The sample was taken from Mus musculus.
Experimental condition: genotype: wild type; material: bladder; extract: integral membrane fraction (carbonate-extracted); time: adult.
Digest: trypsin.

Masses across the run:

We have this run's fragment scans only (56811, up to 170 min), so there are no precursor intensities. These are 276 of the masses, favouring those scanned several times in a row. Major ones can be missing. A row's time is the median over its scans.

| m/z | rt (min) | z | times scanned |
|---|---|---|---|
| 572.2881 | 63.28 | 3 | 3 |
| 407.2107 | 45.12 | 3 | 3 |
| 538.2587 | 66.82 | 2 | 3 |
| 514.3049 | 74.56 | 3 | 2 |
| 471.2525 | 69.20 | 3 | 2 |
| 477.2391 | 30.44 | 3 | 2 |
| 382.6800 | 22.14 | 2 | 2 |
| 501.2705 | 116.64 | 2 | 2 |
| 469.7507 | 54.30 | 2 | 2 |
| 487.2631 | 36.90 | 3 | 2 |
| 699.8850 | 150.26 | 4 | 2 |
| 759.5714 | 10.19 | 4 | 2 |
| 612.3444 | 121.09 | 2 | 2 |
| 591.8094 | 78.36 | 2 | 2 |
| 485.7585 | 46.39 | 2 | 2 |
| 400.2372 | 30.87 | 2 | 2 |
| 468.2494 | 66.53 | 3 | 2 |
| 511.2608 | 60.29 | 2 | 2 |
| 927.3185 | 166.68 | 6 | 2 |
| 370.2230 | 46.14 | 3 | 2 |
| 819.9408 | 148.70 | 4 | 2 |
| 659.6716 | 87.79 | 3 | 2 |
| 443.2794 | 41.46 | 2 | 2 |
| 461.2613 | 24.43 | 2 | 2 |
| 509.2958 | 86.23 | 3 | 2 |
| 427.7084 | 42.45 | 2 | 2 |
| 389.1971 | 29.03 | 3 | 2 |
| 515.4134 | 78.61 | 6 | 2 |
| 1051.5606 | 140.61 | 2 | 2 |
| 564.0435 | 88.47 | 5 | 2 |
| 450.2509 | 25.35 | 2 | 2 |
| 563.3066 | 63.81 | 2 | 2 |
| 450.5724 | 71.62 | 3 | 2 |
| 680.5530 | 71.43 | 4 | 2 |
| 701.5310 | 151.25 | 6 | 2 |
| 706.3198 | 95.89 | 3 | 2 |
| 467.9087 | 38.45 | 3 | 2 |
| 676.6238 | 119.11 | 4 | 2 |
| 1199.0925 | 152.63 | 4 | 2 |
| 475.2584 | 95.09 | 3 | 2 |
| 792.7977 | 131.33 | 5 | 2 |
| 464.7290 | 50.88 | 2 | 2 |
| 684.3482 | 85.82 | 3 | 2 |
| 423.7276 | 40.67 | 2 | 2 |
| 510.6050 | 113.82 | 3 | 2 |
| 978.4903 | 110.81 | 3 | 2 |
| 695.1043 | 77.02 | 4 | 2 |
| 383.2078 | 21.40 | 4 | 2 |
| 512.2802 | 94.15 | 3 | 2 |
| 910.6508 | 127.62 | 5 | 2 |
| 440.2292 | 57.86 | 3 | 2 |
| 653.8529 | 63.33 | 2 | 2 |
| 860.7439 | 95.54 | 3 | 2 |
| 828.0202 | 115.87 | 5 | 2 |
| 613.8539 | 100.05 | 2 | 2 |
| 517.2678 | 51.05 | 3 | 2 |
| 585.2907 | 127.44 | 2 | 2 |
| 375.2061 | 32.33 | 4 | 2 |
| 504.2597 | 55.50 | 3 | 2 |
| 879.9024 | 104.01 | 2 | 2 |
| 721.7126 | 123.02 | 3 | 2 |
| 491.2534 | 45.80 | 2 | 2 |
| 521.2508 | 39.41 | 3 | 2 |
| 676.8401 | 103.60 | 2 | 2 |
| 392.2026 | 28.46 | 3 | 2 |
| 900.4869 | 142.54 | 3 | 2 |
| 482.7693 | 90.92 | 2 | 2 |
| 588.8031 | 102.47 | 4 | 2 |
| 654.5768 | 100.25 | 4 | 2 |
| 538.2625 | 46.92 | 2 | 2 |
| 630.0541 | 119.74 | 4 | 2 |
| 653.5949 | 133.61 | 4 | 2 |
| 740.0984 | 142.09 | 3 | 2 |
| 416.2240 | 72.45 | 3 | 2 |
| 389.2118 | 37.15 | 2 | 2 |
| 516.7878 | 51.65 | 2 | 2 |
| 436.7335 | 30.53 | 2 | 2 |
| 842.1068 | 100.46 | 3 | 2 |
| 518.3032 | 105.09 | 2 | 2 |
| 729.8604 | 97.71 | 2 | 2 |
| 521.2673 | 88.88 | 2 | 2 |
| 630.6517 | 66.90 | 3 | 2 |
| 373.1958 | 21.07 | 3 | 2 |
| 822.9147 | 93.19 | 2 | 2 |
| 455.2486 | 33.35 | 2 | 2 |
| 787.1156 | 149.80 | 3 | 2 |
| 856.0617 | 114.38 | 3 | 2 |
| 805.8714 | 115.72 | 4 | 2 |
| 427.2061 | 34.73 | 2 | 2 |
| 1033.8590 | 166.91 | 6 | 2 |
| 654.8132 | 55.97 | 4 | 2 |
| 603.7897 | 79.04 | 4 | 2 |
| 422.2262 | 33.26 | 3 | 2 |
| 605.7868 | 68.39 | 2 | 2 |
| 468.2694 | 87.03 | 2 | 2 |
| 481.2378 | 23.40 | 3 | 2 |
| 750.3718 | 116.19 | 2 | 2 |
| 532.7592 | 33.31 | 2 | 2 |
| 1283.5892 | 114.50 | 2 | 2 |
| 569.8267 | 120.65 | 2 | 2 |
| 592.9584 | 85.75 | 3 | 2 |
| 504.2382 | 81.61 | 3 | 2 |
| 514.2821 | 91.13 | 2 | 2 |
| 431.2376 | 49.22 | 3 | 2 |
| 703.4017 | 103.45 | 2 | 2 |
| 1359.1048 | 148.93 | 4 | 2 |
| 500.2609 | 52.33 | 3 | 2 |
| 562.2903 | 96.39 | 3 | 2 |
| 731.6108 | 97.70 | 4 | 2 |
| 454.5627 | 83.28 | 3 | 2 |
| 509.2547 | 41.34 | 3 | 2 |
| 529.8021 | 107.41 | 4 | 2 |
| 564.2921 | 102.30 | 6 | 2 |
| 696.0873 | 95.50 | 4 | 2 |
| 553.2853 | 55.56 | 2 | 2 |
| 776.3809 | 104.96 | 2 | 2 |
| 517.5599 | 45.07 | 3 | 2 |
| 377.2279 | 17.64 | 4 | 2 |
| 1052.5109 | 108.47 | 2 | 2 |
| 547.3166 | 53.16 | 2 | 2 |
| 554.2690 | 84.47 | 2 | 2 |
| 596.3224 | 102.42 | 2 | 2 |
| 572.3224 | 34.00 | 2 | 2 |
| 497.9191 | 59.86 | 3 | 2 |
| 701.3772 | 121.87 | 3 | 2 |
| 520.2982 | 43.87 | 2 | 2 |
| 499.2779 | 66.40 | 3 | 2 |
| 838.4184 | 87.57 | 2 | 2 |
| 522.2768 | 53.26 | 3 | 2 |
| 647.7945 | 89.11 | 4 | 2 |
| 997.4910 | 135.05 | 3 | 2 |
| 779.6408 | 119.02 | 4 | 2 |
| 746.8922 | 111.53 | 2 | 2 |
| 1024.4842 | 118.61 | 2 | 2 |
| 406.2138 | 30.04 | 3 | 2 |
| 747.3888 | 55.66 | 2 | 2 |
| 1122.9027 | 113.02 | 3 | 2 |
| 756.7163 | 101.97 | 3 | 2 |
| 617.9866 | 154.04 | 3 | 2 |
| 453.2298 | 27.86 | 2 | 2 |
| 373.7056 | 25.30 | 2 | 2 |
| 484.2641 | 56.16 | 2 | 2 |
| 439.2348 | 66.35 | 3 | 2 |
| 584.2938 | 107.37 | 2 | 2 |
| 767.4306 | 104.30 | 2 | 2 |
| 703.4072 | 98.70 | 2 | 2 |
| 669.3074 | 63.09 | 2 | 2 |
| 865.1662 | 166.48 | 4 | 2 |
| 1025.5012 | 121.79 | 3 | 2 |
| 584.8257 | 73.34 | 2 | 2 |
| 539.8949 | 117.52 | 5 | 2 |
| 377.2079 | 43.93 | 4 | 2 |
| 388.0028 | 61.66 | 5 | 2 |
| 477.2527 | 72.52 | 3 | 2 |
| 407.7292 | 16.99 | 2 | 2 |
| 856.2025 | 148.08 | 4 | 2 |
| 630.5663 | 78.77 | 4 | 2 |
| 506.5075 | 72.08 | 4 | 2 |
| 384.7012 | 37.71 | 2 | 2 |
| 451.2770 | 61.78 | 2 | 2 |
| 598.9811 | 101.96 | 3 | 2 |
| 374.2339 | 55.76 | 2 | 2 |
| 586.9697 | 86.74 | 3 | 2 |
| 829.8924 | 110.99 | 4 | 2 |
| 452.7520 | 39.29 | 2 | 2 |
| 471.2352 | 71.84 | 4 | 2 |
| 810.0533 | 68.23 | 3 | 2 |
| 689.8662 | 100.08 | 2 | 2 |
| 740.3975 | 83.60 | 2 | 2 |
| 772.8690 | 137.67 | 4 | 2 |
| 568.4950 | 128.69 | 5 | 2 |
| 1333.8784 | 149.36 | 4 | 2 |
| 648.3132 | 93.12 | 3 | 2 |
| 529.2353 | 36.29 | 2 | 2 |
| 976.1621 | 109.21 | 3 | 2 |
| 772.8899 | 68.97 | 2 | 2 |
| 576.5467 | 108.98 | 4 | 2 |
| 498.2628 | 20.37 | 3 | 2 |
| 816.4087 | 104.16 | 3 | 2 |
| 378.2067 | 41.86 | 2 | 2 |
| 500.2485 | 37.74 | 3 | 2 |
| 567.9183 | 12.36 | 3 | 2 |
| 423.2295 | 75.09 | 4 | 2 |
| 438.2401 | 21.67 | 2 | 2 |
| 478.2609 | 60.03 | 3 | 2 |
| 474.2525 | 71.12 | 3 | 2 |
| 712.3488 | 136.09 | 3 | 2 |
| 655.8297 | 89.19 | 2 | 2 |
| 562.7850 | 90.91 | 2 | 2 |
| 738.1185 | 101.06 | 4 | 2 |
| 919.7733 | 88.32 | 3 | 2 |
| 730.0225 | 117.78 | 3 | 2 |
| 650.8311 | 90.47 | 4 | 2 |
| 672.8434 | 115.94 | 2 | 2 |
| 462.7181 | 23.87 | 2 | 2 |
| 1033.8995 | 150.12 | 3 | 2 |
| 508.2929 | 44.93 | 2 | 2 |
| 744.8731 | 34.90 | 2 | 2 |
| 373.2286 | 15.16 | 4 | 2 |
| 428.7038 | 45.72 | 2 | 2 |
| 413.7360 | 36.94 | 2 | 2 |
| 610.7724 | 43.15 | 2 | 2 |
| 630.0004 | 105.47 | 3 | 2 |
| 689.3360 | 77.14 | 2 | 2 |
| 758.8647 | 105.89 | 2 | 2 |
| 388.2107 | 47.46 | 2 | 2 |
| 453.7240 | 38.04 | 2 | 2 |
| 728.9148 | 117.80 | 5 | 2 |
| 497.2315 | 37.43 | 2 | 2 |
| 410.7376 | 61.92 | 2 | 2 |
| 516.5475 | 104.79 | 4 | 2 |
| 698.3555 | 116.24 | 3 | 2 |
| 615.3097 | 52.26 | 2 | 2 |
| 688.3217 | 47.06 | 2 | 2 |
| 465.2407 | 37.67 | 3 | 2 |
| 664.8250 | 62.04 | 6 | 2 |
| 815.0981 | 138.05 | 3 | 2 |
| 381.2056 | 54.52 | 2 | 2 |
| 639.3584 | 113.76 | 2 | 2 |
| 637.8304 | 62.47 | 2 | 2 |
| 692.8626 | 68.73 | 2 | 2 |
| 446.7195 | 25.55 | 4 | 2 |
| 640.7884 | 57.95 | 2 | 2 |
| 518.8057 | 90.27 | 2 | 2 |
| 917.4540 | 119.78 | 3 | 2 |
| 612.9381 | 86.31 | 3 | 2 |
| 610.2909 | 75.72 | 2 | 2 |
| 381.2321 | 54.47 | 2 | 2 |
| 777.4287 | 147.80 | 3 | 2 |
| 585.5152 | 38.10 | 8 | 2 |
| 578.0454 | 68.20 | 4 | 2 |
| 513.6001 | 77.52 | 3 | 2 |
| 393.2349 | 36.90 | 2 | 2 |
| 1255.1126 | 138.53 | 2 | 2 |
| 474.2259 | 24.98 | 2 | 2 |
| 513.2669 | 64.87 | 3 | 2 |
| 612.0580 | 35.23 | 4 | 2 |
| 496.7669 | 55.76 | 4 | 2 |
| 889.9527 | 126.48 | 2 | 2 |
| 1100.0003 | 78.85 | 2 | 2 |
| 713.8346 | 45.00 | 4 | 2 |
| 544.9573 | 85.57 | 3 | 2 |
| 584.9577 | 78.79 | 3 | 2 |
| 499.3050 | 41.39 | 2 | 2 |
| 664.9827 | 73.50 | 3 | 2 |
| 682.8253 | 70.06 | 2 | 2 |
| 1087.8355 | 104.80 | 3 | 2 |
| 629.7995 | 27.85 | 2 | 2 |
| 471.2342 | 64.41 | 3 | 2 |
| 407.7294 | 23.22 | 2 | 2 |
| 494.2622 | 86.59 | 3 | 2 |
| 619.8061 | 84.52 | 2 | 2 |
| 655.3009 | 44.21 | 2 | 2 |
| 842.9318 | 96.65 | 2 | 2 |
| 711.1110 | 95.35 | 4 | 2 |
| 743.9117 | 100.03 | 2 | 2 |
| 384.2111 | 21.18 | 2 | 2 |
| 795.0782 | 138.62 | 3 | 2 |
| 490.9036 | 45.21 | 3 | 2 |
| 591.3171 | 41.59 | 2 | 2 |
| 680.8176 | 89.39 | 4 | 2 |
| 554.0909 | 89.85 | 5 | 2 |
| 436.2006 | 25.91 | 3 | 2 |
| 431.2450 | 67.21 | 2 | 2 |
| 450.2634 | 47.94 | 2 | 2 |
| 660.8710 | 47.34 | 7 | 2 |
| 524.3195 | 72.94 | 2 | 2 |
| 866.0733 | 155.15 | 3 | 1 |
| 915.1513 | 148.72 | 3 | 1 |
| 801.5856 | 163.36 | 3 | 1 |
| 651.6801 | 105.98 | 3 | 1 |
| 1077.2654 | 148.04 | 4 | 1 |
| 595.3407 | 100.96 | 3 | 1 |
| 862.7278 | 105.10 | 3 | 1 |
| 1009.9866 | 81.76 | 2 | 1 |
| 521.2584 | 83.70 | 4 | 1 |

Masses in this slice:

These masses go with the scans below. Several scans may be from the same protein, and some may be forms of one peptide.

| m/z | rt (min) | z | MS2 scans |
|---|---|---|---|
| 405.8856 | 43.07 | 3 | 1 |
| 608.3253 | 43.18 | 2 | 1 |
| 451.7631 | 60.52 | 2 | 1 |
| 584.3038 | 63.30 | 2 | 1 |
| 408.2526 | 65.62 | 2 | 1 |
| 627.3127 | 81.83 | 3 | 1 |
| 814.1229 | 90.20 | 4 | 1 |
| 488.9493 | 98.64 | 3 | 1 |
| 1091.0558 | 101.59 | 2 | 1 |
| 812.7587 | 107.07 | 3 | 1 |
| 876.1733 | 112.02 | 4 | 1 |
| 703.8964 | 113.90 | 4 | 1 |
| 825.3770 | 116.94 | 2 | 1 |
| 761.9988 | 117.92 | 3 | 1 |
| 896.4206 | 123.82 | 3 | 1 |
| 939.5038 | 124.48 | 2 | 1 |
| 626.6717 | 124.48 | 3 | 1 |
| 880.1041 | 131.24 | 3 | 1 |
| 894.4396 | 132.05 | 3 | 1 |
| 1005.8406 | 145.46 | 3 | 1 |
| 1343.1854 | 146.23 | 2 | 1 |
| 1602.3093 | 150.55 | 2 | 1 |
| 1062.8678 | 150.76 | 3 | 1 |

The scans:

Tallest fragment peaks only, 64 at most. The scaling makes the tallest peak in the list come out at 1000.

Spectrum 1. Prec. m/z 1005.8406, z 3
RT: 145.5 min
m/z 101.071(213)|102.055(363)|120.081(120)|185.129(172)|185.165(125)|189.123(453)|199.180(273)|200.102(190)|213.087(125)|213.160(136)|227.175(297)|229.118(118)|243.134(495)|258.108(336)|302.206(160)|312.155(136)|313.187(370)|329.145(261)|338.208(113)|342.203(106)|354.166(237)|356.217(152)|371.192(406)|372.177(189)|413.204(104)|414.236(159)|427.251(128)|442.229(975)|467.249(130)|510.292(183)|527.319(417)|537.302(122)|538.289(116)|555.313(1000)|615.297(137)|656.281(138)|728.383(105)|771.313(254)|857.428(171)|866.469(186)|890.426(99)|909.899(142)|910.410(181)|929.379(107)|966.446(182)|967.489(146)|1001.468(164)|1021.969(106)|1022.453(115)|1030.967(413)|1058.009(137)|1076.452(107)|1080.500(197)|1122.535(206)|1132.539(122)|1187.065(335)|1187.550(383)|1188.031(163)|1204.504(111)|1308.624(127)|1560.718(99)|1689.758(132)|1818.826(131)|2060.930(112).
Identified fragments: 101.07 [Imm-Q]; 102.06 [Imm-E]; 120.08 [Imm-F]; 185.13 [b2]; 189.12 [y2]; 302.21 [y3]; 312.16 [PDV internal]; 313.19 [b3]; 329.15 [AQE internal]; 342.20 [LEV internal]; 354.17 [LEE-H2O internal]; 371.19 [QEL internal]; 372.18 [LEE internal]; 413.20 [PDVT internal]; 414.24 [a4]; 442.23 [b4]; 527.32 [a5]; 537.30 [b5-H2O]; 538.29 [b5-NH3]; 555.31 [b5]; 866.47 [b8]; 1001.47 [b18^2+]; 1058.01 [b19^2+]; 1122.54 [b20^2+]; 1187.07 [b21^2+]
Possible identities:
1) LAQELPDVTNEDSAFQKDLEELEVILG	0.90
From: Regulator of microtubule dynamics protein 3 (Rmdn3, Q3UJU9)

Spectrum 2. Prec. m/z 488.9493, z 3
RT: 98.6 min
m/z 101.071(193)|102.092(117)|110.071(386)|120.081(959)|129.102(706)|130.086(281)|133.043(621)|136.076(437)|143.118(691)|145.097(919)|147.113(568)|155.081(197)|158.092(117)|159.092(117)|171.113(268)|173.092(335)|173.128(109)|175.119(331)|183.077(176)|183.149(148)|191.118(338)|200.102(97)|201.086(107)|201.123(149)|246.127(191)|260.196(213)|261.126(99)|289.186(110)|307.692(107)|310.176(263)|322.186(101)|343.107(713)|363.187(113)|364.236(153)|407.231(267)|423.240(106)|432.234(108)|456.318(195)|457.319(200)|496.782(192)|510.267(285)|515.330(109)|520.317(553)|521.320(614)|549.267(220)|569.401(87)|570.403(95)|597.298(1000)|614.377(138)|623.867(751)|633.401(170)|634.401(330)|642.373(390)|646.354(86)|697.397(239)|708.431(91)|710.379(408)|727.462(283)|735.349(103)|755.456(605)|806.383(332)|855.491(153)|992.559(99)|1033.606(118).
Identified fragments: 120.08 [Imm-F]; 158.09 [y1-NH3]; 175.12 [y1]; 191.12 [a2]; 322.19 [y2]; 423.24 [y3]; 432.23 [b4]; 510.27 [y4]; 597.30 [y5]; 614.38 [a6]; 623.87 [y11^2+]; 642.37 [b6]; 697.40 [y12^2+]; 710.38 [y6]; 727.46 [a7]; 755.46 [b7]; 1033.61 [y9]
Possible identities:
1) AFGRPILLSSTFR	0.99
From: ATP-binding cassette sub-family C member 9 (Abcc9, P70170)

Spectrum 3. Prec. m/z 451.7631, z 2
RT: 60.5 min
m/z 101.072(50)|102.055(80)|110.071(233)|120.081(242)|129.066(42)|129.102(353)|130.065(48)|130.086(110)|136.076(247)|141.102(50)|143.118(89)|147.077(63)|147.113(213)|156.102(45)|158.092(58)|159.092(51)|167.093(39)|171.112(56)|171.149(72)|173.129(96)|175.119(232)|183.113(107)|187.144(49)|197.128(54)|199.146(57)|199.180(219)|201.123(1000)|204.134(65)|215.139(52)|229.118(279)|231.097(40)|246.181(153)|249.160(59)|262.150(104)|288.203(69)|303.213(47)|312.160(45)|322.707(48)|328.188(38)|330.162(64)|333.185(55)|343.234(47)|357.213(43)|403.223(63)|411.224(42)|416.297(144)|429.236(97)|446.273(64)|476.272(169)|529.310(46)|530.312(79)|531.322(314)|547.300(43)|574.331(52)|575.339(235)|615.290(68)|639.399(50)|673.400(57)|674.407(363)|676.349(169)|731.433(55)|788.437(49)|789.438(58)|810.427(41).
Identified fragments: 102.06 [Imm-E]; 129.10 [y1-H2O]; 130.09 [y1-NH3]; 147.11 [y1]; 201.12 [a2]; 229.12 [b2]; 246.18 [y2]; 328.19 [b3]; 357.21 [y3-H2O]; 429.24 [VVTE internal]; 476.27 [y4]; 575.34 [y5]; 674.41 [y6]
Possible identities:
1) DIVVTEVK	0.98
From: Molybdenum cofactor biosynthesis protein 1 (Mocs1, Q5RKZ7)

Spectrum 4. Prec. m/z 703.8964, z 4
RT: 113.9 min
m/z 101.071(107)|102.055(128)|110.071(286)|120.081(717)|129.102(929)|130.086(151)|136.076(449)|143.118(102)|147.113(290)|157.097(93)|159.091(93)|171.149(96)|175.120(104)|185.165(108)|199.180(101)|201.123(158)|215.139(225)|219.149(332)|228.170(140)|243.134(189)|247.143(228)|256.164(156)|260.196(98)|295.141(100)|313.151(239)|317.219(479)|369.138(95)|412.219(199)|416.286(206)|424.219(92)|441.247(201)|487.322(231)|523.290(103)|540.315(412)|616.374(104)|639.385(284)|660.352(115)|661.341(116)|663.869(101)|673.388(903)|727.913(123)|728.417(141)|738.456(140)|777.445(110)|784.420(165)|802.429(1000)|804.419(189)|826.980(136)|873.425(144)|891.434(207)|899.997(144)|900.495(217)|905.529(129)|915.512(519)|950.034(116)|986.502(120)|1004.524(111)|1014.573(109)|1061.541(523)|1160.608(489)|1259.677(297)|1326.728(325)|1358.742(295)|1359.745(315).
Identified fragments: 101.07 [Imm-Q]; 102.06 [Imm-E]; 110.07 [Imm-H]; 120.08 [Imm-F]; 129.10 [y1-H2O]; 130.09 [y1-NH3]; 136.08 [Imm-Y]; 147.11 [y1]; 157.10 [GV internal]; 201.12 [SL internal]; 215.14 [LE-CO internal]; 219.15 [a2]; 228.17 [VK internal]; 243.13 [LE internal]; 247.14 [b2]; 256.16 [GVV internal]; 260.20 [y2]; 295.14 [PSQ-H2O internal]; 313.15 [PSQ internal]; 317.22 [y3]; 412.22 [PSQV internal]; 416.29 [y4]; 441.25 [KPSQ internal]; 487.32 [y5]; 523.29 [b4]; 660.35 [b5]; 663.87 [y13^2+]; 673.39 [y7]; 727.91 [y14^2+]; 728.42 [y14^2+ isotope]; 777.45 [y15^2+]; 784.42 [y8-H2O]; 802.43 [y8]; 826.98 [y16^2+]; 873.43 [b8-H2O]; 891.43 [b8]; 900.00 [b17^2+]; 900.50 [b17^2+ isotope]; 915.51 [y9]; 986.50 [b9-H2O]; 1004.52 [b9]; 1014.57 [y10]; 1061.54 [b10]; 1160.61 [b11]; 1259.68 [b12]; 1326.73 [y13]; 1358.74 [b13]; 1359.75 [b13 isotope]
Possible identities:
1) VFIYHGSSLGVVVKPSQVLEGEAVGIK	0.99
From: Integrin alpha-7 (Itga7, Q61738)

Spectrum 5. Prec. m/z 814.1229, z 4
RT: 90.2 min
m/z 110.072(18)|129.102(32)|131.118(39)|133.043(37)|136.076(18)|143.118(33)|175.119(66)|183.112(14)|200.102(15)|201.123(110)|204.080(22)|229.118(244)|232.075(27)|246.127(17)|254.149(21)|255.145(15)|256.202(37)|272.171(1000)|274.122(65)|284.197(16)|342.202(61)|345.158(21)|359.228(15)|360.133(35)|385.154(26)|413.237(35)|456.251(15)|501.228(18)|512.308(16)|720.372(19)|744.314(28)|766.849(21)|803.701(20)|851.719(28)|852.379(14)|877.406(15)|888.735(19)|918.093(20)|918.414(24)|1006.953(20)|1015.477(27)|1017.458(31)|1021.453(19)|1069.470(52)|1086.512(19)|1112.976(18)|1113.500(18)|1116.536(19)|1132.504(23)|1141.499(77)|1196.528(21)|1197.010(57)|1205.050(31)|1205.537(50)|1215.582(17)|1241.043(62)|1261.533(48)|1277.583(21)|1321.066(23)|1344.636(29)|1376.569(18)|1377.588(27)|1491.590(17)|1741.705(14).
Identified fragments: 110.07 [Imm-H]; 133.04 [Imm-C(cam)]; 136.08 [Imm-Y]; 175.12 [y1]; 200.10 [AQ internal]; 201.12 [a2]; 204.08 [C(cam)A-CO internal]; 229.12 [b2]; 232.08 [C(cam)A internal]; 246.13 [LC(cam)-CO internal]; 255.15 [y2-NH3]; 272.17 [y2]; 274.12 [LC(cam) internal]; 342.20 [b3]; 345.16 [LC(cam)A internal]; 360.13 [C(cam)AQ internal]; 501.23 [KEQD internal]; 766.85 [y14^2+]; 803.70 [y22^3+]; 851.72 [y24^3+]; 852.38 [b16-H2O^2+]; 918.09 [y26^3+]; 1006.95 [y18^2+]; 1015.48 [y9]; 1086.51 [y10]; 1196.53 [y22-NH3^2+]; 1205.05 [y22^2+]
Possible identities:
1) VELC(cam)AQGSPDLAHLDDGPYEAGGEKEQDPR	0.90
From: Integrin alpha-7 (Itga7, Q61738)

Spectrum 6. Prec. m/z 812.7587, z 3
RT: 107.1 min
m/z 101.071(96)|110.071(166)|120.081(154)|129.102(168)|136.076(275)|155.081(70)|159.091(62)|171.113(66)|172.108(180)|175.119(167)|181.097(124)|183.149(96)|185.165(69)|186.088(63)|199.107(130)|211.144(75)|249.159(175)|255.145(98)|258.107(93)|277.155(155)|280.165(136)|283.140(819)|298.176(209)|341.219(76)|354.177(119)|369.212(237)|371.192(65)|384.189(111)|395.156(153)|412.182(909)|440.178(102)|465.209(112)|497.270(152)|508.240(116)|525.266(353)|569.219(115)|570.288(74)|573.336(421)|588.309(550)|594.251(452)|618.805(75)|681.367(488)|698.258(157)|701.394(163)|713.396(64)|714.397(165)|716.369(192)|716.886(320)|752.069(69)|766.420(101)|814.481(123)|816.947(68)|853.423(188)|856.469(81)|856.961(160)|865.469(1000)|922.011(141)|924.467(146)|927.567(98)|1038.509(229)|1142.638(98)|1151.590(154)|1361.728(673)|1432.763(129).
Identified fragments: 101.07 [Imm-Q]; 110.07 [Imm-H]; 155.08 [a2]; 171.11 [VA internal]; 175.12 [y1]; 181.10 [PT-H2O internal]; 183.15 [LP-CO internal]; 186.09 [GQ internal]; 199.11 [PT internal]; 211.14 [LP internal]; 258.11 [QE internal]; 280.17 [PTV-H2O internal]; 283.14 [PGQ internal]; 298.18 [PTV internal]; 341.22 [ILN internal]; 354.18 [APGQ internal]; 369.21 [PTVA internal]; 371.19 [QEL internal]; 412.18 [PGQE internal]; 465.21 [b5]; 525.27 [PGQEL internal]; 588.31 [y5]; 594.25 [b6]; 681.37 [y12^2+]; 716.37 [y6]; 716.89 [y13^2+]; 752.07 [y21^3+]; 766.42 [y14^2+]; 816.95 [y15^2+]; 853.42 [y7]; 856.47 [y16-H2O^2+]; 856.96 [y16-NH3^2+]; 865.47 [y16^2+]; 922.01 [y17^2+]; 924.47 [y8]; 1038.51 [y9]; 1151.59 [y10]; 1361.73 [y12]; 1432.76 [y13]
Possible identities:
1) (pyro)-QAPGQELPTVAPILNAHQPSTQR	0.99
From: Integrin alpha-7 (Itga7, Q61738)

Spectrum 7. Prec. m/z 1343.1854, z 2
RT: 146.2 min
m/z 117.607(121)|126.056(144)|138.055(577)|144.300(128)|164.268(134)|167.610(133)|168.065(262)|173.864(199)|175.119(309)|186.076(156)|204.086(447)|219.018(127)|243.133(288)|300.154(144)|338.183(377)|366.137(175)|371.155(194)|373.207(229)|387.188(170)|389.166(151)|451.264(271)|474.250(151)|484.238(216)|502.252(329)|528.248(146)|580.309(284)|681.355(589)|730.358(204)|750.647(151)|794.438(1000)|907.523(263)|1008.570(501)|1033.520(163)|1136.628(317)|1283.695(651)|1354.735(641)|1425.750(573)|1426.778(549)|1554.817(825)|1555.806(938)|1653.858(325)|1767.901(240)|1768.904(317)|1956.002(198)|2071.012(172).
Identified fragments: 175.12 [y1]; 243.13 [b2]; 300.15 [ALD internal]; 338.18 [y2]; 373.21 [TSAL internal]; 387.19 [SALD internal]; 389.17 [ETSA internal]; 451.26 [y3]; 484.24 [b5-H2O]; 502.25 [b5]; 580.31 [y4]; 681.36 [y5]; 730.36 [b7]; 794.44 [y6]; 907.52 [y7]; 1008.57 [y8]; 1136.63 [y9]; 1283.70 [y10]; 1354.74 [y11]; 1554.82 [y13]; 1653.86 [y14]; 1767.90 [y15]; 1768.90 [y15 isotope]; 1956.00 [y17]; 2071.01 [y18]
Possible identities:
1) IETSALDSTNVEAAFQTILTEIYR	0.99
From: Ras-related protein Rab-11A (Rab11a, P62492)

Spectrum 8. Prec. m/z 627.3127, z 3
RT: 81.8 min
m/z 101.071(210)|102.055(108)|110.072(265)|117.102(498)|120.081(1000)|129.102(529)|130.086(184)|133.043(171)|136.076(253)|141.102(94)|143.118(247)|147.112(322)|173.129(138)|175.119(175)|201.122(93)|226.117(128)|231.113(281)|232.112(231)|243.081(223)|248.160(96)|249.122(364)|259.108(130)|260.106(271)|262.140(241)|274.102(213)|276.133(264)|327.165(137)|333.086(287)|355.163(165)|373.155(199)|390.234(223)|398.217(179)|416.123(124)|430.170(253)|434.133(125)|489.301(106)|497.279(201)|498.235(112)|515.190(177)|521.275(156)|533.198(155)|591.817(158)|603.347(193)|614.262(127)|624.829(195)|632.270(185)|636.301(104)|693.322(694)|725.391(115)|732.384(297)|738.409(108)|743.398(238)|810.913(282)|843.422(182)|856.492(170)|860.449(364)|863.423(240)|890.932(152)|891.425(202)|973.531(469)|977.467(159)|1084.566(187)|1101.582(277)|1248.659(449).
Identified fragments: 101.07 [Imm-Q]; 102.06 [Imm-E]; 120.08 [Imm-F]; 129.10 [y1-H2O]; 130.09 [y1-NH3]; 133.04 [Imm-C(cam)]; 147.11 [y1]; 173.13 [TV-CO internal]; 201.12 [TV internal]; 232.11 [a2]; 260.11 [b2]; 262.14 [y2]; 274.10 [GDT internal]; 276.13 [FQ internal]; 333.09 [C(cam)GD internal]; 390.23 [y3]; 434.13 [C(cam)GDT internal]; 489.30 [y4]; 515.19 [b5-H2O]; 533.20 [b5]; 603.35 [y5]; 614.26 [b6-H2O]; 624.83 [y10^2+]; 632.27 [b6]; 732.38 [y6]; 810.91 [y14^2+]; 843.42 [y7-NH3]; 860.45 [y7]; 890.93 [y15^2+]; 891.43 [y15^2+ isotope]; 973.53 [y8]; 1084.57 [y9-NH3]; 1101.58 [y9]; 1248.66 [y10]
Possible identities:
1) VC(cam)GDTVFQLQENVKDK	0.99
From: Integrin alpha-7 (Itga7, Q61738)

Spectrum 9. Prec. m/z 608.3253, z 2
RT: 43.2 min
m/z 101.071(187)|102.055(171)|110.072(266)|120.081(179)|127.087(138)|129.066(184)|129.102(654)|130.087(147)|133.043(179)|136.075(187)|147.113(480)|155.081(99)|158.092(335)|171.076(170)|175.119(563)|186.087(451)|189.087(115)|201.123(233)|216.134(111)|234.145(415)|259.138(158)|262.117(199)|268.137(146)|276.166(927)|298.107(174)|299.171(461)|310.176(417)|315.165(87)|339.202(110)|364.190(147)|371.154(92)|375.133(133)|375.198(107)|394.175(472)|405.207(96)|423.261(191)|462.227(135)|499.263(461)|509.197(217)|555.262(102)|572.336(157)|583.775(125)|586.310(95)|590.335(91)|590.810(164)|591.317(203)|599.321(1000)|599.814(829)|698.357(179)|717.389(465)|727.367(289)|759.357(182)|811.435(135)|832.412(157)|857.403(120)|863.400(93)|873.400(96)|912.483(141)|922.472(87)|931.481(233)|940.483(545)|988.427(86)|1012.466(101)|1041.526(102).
Identified fragments: 101.07 [a1]; 102.06 [Imm-E]; 158.09 [y1-NH3]; 175.12 [y1]; 259.14 [y2-NH3]; 268.14 [b2-NH3]; 276.17 [y2]; 405.21 [y3]; 462.23 [b8-NH3^2+]; 499.26 [b4]; 599.32 [prec-H2O^2+]; 599.81 [prec-NH3^2+]; 698.36 [b6]; 717.39 [y6]; 811.44 [b7]; 832.41 [y7]; 912.48 [a8]; 922.47 [b8-H2O]; 931.48 [y8]; 940.48 [b8]; 1041.53 [b9]
Possible identities:
1) QRVDQALETR	0.99
From: Integrin alpha-7 (Itga7, Q61738)

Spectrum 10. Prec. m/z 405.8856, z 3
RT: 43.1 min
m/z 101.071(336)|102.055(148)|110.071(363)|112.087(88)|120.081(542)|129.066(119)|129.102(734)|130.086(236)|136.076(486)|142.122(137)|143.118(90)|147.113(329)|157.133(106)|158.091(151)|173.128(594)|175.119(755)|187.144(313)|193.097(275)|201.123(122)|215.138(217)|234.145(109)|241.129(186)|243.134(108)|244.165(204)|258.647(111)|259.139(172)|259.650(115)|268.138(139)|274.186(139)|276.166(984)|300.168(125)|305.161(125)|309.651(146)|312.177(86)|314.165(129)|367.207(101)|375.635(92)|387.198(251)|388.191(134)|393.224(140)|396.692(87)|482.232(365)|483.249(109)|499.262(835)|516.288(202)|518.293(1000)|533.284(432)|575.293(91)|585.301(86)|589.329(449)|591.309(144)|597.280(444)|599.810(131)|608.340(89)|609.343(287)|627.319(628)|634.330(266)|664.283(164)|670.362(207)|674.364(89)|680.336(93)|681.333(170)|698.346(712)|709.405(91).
The same neutral mass as scan 9, at another charge and at about the same time. Recurring here: that scan's b4, y1 and y2.
Identified fragments: 101.07 [a1]; 102.06 [Imm-E]; 112.09 [Imm-R-NH3]; 158.09 [y1-NH3]; 175.12 [y1]; 215.14 [LE-CO internal]; 241.13 [b4-H2O^2+]; 243.13 [LE internal]; 259.14 [y2-NH3]; 259.65 [y4^2+]; 268.14 [b2-NH3]; 276.17 [y2]; 305.16 [b5-H2O^2+]; 314.17 [b5^2+]; 367.21 [b3-NH3]; 387.20 [y3-H2O]; 482.23 [b4-NH3]; 499.26 [b4]; 518.29 [y4]; 589.33 [y5]; 627.32 [b5]; 681.33 [b6-NH3]
Possible identities:
1) QRVDQALETR	0.99
From: Integrin alpha-7 (Itga7, Q61738)

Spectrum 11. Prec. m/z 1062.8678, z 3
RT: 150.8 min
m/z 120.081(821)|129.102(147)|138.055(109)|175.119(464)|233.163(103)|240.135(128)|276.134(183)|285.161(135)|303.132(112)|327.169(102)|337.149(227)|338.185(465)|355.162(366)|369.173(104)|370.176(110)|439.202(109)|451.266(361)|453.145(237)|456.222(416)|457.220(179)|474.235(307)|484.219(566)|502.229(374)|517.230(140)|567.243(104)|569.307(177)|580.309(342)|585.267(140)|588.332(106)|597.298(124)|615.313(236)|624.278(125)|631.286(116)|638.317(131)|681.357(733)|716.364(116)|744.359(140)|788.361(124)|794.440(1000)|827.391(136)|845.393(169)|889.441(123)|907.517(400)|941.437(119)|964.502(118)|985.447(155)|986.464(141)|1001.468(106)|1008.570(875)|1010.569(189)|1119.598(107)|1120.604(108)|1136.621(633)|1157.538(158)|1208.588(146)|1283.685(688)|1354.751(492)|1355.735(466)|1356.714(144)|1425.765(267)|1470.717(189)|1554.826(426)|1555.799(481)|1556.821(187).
Compared with scan 7, the neutral mass is about 501.23 Da heavier. Recurring here: that scan's y5, y6, y7, y8, y9, y10, y11 and y13. Shifted by that mass: that scan's b2 to 744.36 (b7 here).
Identified fragments: 120.08 [Imm-F]; 175.12 [y1]; 240.14 [a3]; 276.13 [FQ internal]; 303.13 [STN internal]; 327.17 [a4]; 337.15 [b4-H2O]; 338.19 [y2]; 355.16 [b4]; 451.27 [y3]; 474.24 [a5]; 484.22 [b5-H2O]; 502.23 [b5]; 580.31 [y4]; 597.30 [b6-H2O]; 615.31 [b6]; 681.36 [y5]; 716.36 [a7]; 744.36 [b7]; 794.44 [y6]; 827.39 [b8-H2O]; 845.39 [b8]; 907.52 [y7]; 985.45 [b10-H2O]; 986.46 [b10-NH3]; 1008.57 [y8]; 1119.60 [y9-NH3]; 1120.60 [y9-NH3 isotope]; 1136.62 [y9]; 1283.69 [y10]; 1354.75 [y11]; 1425.77 [y12]; 1554.83 [y13]
Possible identities:
1) N(-nh3)GLSFIETSALDSTNVEAAFQTILTEIYR	0.65
2) something unlisted	0.35
From: Ras-related protein Rab-11A (Rab11a, P62492), if the peptide is right

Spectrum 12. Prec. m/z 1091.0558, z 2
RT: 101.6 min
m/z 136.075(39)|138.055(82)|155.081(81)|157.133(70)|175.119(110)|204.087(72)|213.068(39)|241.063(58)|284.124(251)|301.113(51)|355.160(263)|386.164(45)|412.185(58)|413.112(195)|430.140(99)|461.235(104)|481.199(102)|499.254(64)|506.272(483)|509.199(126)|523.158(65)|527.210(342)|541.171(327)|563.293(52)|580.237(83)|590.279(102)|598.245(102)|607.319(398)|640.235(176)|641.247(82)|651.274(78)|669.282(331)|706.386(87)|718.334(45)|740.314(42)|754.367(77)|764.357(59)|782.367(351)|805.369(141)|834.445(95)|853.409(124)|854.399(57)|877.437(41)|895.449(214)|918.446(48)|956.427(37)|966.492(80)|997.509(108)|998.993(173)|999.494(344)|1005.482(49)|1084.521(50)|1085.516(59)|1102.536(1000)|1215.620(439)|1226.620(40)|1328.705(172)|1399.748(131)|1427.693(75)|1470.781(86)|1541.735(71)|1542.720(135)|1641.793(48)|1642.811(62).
Identified fragments: 157.13 [a2]; 284.12 [PGE internal]; 355.16 [PGEA internal]; 412.19 [PGEAG internal]; 461.24 [y4]; 527.21 [PGEAGD internal]; 590.28 [y5]; 718.33 [y6]; 764.36 [b9-H2O]; 782.37 [b9]; 805.37 [y7]; 853.41 [b10]; 918.45 [y8]; 966.49 [b11]; 998.99 [y20^2+]; 999.49 [y20^2+ isotope]; 1005.48 [y9]; 1084.52 [y10-H2O]; 1085.52 [y10-NH3]; 1102.54 [y10]; 1215.62 [y11]; 1328.71 [y12]; 1399.75 [y13]; 1470.78 [y14]; 1642.81 [y16]
Possible identities:
1) AIPGEAGDAAILPSLSQEGQEK	0.99
From: Regulator of microtubule dynamics protein 3 (Rmdn3, Q3UJU9)

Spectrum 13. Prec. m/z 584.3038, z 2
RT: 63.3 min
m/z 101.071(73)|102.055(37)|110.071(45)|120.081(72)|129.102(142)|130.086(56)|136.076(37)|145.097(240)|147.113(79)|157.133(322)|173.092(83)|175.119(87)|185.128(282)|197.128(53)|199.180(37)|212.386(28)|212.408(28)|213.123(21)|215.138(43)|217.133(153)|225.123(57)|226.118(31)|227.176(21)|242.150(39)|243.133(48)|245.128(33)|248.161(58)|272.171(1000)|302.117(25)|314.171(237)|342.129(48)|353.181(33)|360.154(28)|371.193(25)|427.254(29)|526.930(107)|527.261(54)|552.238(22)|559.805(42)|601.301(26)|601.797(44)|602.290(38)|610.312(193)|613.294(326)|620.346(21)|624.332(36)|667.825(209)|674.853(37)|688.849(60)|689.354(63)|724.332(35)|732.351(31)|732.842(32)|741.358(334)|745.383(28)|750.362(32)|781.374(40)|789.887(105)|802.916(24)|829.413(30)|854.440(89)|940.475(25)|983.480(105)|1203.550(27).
Identified fragments: 101.07 [Imm-Q]; 102.06 [Imm-E]; 157.13 [a2]; 175.12 [y1]; 185.13 [b2]; 215.14 [IE-CO internal]; 225.12 [IE-H2O internal]; 226.12 [QP internal]; 242.15 [LQ internal]; 243.13 [IE internal]; 272.17 [y2]; 314.17 [b3]; 342.13 [PED internal]; 353.18 [ELQ-H2O internal]; 371.19 [ELQ internal]; 427.25 [b4]; 613.29 [y5]; 724.33 [y6-NH3]; 741.36 [y6]; 854.44 [y7]; 983.48 [y8]
Possible identities:
1) AIELQPEDPR	0.99
From: Regulator of microtubule dynamics protein 3 (Rmdn3, Q3UJU9)

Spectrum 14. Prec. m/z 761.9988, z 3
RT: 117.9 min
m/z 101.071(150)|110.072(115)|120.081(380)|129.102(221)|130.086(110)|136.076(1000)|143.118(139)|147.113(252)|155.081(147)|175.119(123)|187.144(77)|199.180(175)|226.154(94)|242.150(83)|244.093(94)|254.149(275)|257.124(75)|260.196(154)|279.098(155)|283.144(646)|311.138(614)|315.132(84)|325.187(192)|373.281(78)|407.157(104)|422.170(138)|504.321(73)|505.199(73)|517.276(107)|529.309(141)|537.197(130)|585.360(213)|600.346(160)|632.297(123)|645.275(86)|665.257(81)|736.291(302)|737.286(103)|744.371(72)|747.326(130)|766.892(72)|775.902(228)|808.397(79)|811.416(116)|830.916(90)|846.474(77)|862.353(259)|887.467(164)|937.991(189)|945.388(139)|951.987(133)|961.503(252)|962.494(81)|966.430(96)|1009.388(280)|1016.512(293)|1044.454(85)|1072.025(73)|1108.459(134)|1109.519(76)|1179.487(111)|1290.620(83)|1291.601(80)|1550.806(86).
Identified fragments: 101.07 [Imm-Q]; 120.08 [Imm-F]; 129.10 [y1-H2O]; 130.09 [y1-NH3]; 136.08 [Imm-Y]; 147.11 [y1]; 315.13 [DQA internal]; 407.16 [YDQ internal]; 422.17 [b3]; 505.20 [y9^2+]; 517.28 [y5]; 537.20 [b4]; 632.30 [y6]; 645.28 [y12-H2O^2+]; 665.26 [b5]; 736.29 [b6]; 747.33 [y7]; 862.35 [y8]; 945.39 [y9-CH4SO]; 1009.39 [y9]; 1044.45 [y10-CH4SO]; 1108.46 [y10]; 1179.49 [y11]
Possible identities:
1) (pyro)-QFYDQALQQAVM(ox)DDDANNAK	0.99
From: CD81 antigen (Cd81, P35762)

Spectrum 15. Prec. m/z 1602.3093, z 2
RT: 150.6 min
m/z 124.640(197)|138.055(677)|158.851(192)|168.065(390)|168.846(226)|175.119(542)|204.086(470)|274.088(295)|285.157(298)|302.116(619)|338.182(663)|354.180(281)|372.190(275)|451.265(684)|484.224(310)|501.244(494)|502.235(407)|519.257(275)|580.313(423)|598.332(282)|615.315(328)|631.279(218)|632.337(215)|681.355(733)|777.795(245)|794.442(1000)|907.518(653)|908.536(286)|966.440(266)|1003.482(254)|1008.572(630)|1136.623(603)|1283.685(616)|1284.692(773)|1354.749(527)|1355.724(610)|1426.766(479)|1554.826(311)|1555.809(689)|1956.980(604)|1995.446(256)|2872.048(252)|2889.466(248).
Against scan 7, the neutral mass is about 518.25 Da heavier. The peaks in common include scan 7's y5, y6, y7, y8, y9, y10, y11 and y13.
Identified fragments: 175.12 [y1]; 285.16 [b3]; 338.18 [y2]; 354.18 [b4-H2O]; 372.19 [b4]; 451.27 [y3]; 501.24 [b5-H2O]; 502.24 [b5-NH3]; 519.26 [b5]; 580.31 [y4]; 615.32 [b6-NH3]; 632.34 [b6]; 681.36 [y5]; 794.44 [y6]; 907.52 [y7]; 1003.48 [b10-NH3]; 1008.57 [y8]; 1136.62 [y9]; 1283.69 [y10]; 1284.69 [y10 isotope]; 1354.75 [y11]; 1554.83 [y13]
Possible identities:
1) NGLSFIETSALDSTNVEAAFQTILTEIYR	0.99
From: Ras-related protein Rab-11A (Rab11a, P62492)

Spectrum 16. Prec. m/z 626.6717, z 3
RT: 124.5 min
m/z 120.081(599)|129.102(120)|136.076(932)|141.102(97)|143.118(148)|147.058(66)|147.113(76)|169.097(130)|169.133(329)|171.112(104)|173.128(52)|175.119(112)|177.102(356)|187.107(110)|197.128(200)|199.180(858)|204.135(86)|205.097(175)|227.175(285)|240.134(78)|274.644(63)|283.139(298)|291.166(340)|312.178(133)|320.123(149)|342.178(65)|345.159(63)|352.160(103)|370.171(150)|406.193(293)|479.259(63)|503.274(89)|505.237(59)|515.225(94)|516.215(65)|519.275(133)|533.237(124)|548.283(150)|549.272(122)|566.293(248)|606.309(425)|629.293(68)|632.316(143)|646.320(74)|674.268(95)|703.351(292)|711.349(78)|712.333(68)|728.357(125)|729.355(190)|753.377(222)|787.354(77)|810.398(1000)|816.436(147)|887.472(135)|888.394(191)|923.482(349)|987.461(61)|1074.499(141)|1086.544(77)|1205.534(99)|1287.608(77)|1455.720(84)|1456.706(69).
Identified fragments: 120.08 [Imm-F]; 129.10 [y1-H2O]; 136.08 [Imm-Y]; 141.10 [PA-CO internal]; 143.12 [LG-CO internal]; 147.11 [y1]; 169.10 [PA internal]; 169.13 [PV-CO internal]; 171.11 [LG internal]; 177.10 [GF-CO internal]; 187.11 [y2-NH3]; 197.13 [PV internal]; 199.18 [a2]; 204.14 [y2]; 205.10 [GF internal]; 227.18 [b2]; 283.14 [PAN internal]; 291.17 [y3]; 370.17 [PANS internal]; 406.19 [y4]; 479.26 [PVPAN internal]; 519.28 [y5]; 533.24 [PANSY internal]; 566.29 [PVPANS internal]; 606.31 [y6]; 646.32 [PANSYL internal]; 728.36 [y14^2+]; 753.38 [y7]; 810.40 [y8]; 923.48 [y9]; 1086.54 [y10]; 1455.72 [y14]
Possible identities:
1) LIPVPANSYLGFSIDSGK	0.99
From: a variant or close relative of Integrin alpha-7 (Itga7, Q61738)

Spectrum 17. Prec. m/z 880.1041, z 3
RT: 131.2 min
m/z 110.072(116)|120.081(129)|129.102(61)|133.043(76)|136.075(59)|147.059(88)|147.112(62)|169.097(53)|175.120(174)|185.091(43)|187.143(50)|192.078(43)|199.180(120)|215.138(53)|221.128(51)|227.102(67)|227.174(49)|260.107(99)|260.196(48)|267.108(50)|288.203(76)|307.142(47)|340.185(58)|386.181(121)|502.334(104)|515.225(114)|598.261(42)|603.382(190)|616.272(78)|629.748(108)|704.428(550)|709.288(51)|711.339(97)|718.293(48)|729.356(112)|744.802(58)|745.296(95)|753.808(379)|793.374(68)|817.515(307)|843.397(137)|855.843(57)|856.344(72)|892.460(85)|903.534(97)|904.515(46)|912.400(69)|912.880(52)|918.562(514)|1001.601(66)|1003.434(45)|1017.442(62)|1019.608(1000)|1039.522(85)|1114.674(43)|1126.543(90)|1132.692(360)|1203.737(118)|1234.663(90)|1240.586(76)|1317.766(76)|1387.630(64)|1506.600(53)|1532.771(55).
Identified fragments: 110.07 [Imm-H]; 120.08 [Imm-F]; 133.04 [Imm-C(cam)]; 175.12 [y1]; 187.14 [TL-CO internal]; 199.18 [IL-CO internal]; 215.14 [TL internal]; 221.13 [a2]; 227.17 [IL internal]; 267.11 [HE internal]; 288.20 [y2]; 386.18 [b3]; 502.33 [y4]; 515.23 [b4]; 598.26 [b5-H2O]; 603.38 [y5]; 616.27 [b5]; 704.43 [y6]; 709.29 [b12-H2O^2+]; 711.34 [b6-H2O]; 718.29 [b12^2+]; 729.36 [b6]; 744.80 [b13-H2O^2+]; 745.30 [b13-NH3^2+]; 753.81 [b13^2+]; 817.52 [y7]; 843.40 [b7]; 918.56 [y8]; 1001.60 [y9-H2O]; 1017.44 [b8]; 1019.61 [y9]; 1114.67 [y10-H2O]; 1132.69 [y10]; 1203.74 [y11]; 1317.77 [y12]; 1506.60 [b13]
Possible identities:
1) TFHETLNC(pam)C(cam)GSNALTTLTTTILR	0.90
From: CD81 antigen (Cd81, P35762)

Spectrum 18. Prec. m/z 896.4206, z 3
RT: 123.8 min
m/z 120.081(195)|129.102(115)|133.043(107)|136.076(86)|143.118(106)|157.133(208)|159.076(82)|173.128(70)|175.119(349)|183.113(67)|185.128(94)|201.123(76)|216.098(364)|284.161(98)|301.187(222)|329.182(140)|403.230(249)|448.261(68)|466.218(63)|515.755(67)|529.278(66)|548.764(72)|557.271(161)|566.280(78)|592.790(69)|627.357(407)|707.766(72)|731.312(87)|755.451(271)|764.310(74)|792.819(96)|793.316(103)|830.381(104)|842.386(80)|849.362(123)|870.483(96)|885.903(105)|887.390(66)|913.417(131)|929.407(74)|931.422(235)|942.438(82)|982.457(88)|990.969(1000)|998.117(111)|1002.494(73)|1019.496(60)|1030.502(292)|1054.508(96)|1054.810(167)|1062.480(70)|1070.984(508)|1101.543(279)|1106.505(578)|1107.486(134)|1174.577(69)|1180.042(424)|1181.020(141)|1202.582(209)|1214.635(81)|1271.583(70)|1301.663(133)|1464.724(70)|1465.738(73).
Identified fragments: 120.08 [Imm-F]; 133.04 [Imm-C(cam)]; 136.08 [Imm-Y]; 159.08 [b2]; 173.13 [LS-CO internal]; 175.12 [y1]; 183.11 [LS-H2O internal]; 201.12 [LS internal]; 216.10 [b3]; 301.19 [a4]; 329.18 [b4]; 403.23 [y3]; 529.28 [b6-H2O]; 548.76 [y8^2+]; 842.39 [y13^2+]; 885.90 [y14^2+]; 942.44 [y15^2+]; 982.46 [y16-NH3^2+]; 990.97 [y16^2+]; 1062.48 [y17-NH3^2+]; 1070.98 [y17^2+]; 1106.51 [y18^2+]; 1180.04 [y19^2+]
Possible identities:
1) TGGLFAC(cam)PLSLEETDC(cam)YRVDIDR	0.99
From: Integrin alpha-7 (Itga7, Q61738)
Further peaks fit a co-eluting peptide: ALC(cam)DRDVTVTAIGIGDMFHETHESENLYSIAC(cam)DKPQQVR (5+, m/z 896.03): 185.13 [b2]; 627.36 [y5]; 731.31 [b6]; 755.45 [y6]; 830.38 [b7]; 870.48 [y7]; 1030.50 [b9]; 1101.54 [y9]; 1202.58 [b11]; 1214.64 [y10]; 1301.66 [y11]; 1464.72 [y12]

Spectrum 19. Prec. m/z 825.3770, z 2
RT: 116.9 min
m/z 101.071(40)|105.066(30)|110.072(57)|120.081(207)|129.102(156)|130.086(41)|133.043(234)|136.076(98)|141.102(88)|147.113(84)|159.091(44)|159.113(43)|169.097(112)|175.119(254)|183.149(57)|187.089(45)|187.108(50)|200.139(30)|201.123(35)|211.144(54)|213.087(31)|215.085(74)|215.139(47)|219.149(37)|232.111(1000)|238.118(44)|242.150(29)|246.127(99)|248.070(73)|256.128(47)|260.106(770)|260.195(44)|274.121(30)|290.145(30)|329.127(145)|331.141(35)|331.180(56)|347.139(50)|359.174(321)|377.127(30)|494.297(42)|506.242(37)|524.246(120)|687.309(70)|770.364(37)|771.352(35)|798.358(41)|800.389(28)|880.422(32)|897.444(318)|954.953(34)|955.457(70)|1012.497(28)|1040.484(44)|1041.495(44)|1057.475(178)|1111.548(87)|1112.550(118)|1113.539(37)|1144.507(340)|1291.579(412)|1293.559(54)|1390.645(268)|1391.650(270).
Identified fragments: 120.08 [Imm-F]; 133.04 [a1]; 136.08 [Imm-Y]; 175.12 [y1]; 183.15 [PL-CO internal]; 211.14 [PL internal]; 232.11 [a2]; 248.07 [SC(cam) internal]; 260.11 [b2]; 290.15 [y2]; 331.18 [a3]; 359.17 [b3]; 506.24 [b4]; 524.25 [y4]; 687.31 [y5]; 800.39 [y6]; 880.42 [y7-NH3]; 897.44 [y7]; 1057.48 [y8]; 1144.51 [y9]; 1291.58 [y10]; 1390.65 [y11]; 1391.65 [y11 isotope]
Possible identities:
1) C(cam)VVFSC(cam)PLYSFDR	0.99
From: Integrin alpha-7 (Itga7, Q61738)

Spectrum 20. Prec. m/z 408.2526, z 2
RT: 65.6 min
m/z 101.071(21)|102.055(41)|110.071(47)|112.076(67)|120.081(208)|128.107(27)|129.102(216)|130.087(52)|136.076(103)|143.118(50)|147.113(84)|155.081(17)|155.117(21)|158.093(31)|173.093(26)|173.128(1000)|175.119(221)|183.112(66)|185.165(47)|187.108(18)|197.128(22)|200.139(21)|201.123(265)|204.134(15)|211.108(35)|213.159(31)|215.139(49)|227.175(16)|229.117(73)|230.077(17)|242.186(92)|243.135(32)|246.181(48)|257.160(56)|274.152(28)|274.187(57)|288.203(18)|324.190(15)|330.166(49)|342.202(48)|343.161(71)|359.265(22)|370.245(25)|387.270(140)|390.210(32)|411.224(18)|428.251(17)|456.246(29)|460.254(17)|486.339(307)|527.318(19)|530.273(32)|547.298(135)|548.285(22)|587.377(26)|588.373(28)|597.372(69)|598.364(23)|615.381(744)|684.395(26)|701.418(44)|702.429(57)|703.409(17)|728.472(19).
Identified fragments: 102.06 [Imm-E]; 158.09 [y1-NH3]; 173.13 [a2]; 175.12 [y1]; 183.11 [b2-H2O]; 185.17 [VI-CO internal]; 201.12 [b2]; 211.11 [EV-H2O internal]; 213.16 [VI internal]; 215.14 [LE-CO internal]; 229.12 [EV internal]; 243.14 [LE internal]; 257.16 [y2-NH3]; 274.19 [y2]; 324.19 [LEV-H2O internal]; 330.17 [b3]; 342.20 [LEV internal]; 370.25 [y3-NH3]; 387.27 [y3]; 411.22 [b4-H2O]; 486.34 [y4]; 597.37 [y5-H2O]; 615.38 [y5]; 728.47 [y6]
Possible identities:
1) SLEVIVR	0.99
From: Integrin alpha-7 (Itga7, Q61738)

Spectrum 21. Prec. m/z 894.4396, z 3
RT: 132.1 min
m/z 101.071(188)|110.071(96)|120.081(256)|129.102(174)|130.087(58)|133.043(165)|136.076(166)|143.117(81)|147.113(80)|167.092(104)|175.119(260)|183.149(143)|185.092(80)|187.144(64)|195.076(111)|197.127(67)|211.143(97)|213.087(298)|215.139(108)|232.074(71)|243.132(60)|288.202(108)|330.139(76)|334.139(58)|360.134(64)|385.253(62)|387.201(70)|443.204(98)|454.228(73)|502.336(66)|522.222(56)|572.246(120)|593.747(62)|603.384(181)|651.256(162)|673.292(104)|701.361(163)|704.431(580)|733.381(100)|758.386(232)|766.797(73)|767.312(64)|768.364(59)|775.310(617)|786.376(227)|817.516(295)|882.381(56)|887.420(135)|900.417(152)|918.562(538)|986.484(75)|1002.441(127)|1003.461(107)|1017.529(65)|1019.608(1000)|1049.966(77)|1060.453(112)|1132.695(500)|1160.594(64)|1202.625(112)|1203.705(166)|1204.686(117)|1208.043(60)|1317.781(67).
Identified fragments: 110.07 [Imm-H]; 120.08 [Imm-F]; 133.04 [Imm-C(cam)]; 175.12 [y1]; 187.14 [TL-CO internal]; 197.13 [TL-H2O internal]; 215.14 [TL internal]; 288.20 [y2]; 330.14 [GSNA internal]; 443.20 [b3]; 502.34 [y4]; 522.22 [b8-NH3^2+]; 572.25 [b4]; 603.38 [y5]; 673.29 [b5]; 704.43 [y6]; 758.39 [a6]; 766.80 [b13-NH3^2+]; 768.36 [b6-H2O]; 775.31 [b13^2+]; 786.38 [b6]; 817.52 [y7]; 882.38 [b15^2+]; 900.42 [b7]; 918.56 [y8]; 1019.61 [y9]; 1060.45 [b8]; 1132.70 [y10]; 1317.78 [y12]
Possible identities:
1) TFH(cam)ETLNC(cam)C(cam)GSNALTTLTTTILR	0.50
2) (cam)-TFHETLNC(cam)C(cam)GSNALTTLTTTILR	0.25
3) something unlisted	0.25
From: CD81 antigen (Cd81, P35762), if the peptide is right

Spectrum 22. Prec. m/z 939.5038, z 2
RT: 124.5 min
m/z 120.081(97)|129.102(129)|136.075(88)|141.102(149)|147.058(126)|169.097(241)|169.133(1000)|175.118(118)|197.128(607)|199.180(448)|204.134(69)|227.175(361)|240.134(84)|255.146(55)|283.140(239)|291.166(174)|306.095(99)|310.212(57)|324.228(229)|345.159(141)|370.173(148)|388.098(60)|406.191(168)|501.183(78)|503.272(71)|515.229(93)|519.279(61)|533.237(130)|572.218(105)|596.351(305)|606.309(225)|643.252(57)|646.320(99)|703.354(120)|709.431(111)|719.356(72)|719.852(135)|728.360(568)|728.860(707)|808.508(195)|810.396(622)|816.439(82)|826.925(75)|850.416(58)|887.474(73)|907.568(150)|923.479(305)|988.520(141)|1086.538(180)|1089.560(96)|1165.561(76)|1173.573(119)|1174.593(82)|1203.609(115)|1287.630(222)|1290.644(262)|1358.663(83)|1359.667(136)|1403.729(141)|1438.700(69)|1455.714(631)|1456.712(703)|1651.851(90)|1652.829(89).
The same neutral mass as scan 16, at another charge and at about the same time. The peaks in common include that scan's y4, y5, y6, y8, y9, y10, y14 and y14^2+.
Identified fragments: 120.08 [Imm-F]; 129.10 [y1-H2O]; 136.08 [Imm-Y]; 199.18 [a2]; 204.13 [y2]; 227.18 [b2]; 283.14 [PAN internal]; 291.17 [y3]; 310.21 [IPV internal]; 324.23 [b3]; 370.17 [PANS internal]; 406.19 [y4]; 519.28 [y5]; 533.24 [PANSY internal]; 606.31 [y6]; 646.32 [PANSYL internal]; 719.36 [y14-H2O^2+]; 719.85 [y14-NH3^2+]; 728.36 [y14^2+]; 728.86 [y14^2+ isotope]; 810.40 [y8]; 923.48 [y9]; 1086.54 [y10]; 1173.57 [y11]; 1287.63 [y12]; 1358.66 [y13]; 1359.67 [y13 isotope]; 1438.70 [y14-NH3]; 1455.71 [y14]; 1456.71 [y14 isotope]; 1651.85 [y16]
Possible identities:
1) LIPVPANSYLGFSIDSGK	0.99
From: a variant or close relative of Integrin alpha-7 (Itga7, Q61738)

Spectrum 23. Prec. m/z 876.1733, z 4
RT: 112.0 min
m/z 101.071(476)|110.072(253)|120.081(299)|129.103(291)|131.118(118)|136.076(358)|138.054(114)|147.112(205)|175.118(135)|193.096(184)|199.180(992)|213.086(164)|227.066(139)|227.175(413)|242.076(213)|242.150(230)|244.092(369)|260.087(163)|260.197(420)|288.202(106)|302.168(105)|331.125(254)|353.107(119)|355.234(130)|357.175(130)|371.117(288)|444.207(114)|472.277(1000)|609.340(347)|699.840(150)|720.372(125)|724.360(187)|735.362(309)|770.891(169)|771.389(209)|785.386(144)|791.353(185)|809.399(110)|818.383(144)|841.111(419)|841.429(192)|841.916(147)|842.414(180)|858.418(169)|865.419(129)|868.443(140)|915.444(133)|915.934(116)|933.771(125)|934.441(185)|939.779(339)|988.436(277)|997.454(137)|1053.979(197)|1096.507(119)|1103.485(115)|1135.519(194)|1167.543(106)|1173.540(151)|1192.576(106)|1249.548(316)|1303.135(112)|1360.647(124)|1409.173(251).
Identified fragments: none
Possible identities: no confident match

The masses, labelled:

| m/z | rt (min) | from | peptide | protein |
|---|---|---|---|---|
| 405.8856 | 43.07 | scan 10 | QRVDQALETR | Itga7 |
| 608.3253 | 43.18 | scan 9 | QRVDQALETR | Itga7 |
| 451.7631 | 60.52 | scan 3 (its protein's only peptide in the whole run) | DIVVTEVK | Mocs1 (rests on one peptide) |
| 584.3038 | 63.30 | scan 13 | AIELQPEDPR | Rmdn3 |
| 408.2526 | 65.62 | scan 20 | SLEVIVR | Itga7 |
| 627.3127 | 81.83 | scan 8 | VC(cam)GDTVFQLQENVKDK | Itga7 |
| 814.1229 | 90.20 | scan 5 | VELC(cam)AQGSPDLAHLDDGPYEAGGEKEQDPR | Itga7 |
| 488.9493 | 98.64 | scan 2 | AFGRPILLSSTFR | Abcc9 |
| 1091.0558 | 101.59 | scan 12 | AIPGEAGDAAILPSLSQEGQEK | Rmdn3 |
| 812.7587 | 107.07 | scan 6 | (pyro)-QAPGQELPTVAPILNAHQPSTQR | Itga7 |
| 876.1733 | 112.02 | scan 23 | not assigned | - |
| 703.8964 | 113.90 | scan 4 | VFIYHGSSLGVVVKPSQVLEGEAVGIK | Itga7 |
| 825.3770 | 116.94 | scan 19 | C(cam)VVFSC(cam)PLYSFDR | Itga7 |
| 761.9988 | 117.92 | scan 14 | (pyro)-QFYDQALQQAVM(ox)DDDANNAK | Cd81 |
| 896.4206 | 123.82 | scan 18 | TGGLFAC(cam)PLSLEETDC(cam)YRVDIDR | Itga7 |
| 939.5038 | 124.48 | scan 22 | LIPVPANSYLGFSIDSGK | a variant or close relative of Itga7 |
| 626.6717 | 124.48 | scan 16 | LIPVPANSYLGFSIDSGK | a variant or close relative of Itga7 |
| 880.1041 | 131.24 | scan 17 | TFHETLNC(pam)C(cam)GSNALTTLTTTILR | Cd81 |
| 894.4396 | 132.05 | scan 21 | TFH(cam)ETLNC(cam)C(cam)GSNALTTLTTTILR (only a guess) | Cd81, if the peptide is right |
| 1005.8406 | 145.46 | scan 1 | LAQELPDVTNEDSAFQKDLEELEVILG | Rmdn3 |
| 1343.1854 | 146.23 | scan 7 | IETSALDSTNVEAAFQTILTEIYR | Rab11a |
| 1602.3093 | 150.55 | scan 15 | NGLSFIETSALDSTNVEAAFQTILTEIYR | Rab11a |
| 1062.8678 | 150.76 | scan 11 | N(-nh3)GLSFIETSALDSTNVEAAFQTILTEIYR (uncertain) | Rab11a, if the peptide is right |

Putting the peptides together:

- Scans 1, 12 and 13: 3 peptides of Regulator of microtubule dynamics protein 3 (Rmdn3, Q3UJU9). These scans cover residues 68-89, 356-365 and 444-470 of its 470 residues.
- Scans 4, 5, 6, 8, 9, 10, 16, 18, 19, 20 and 22: 9 peptides of Integrin alpha-7 (Itga7, Q61738) or of its close relatives.
- Scans 7 and 15: 2 peptides of Ras-related protein Rab-11A (Rab11a, P62492). These scans cover residues 146-174 of its 216 residues. Scan 11 may belong here too.
- Scans 14 and 17: 2 peptides of CD81 antigen (Cd81, P35762). These scans cover residues 125-144 and 149-171 of its 236 residues. Scan 21 may belong here too.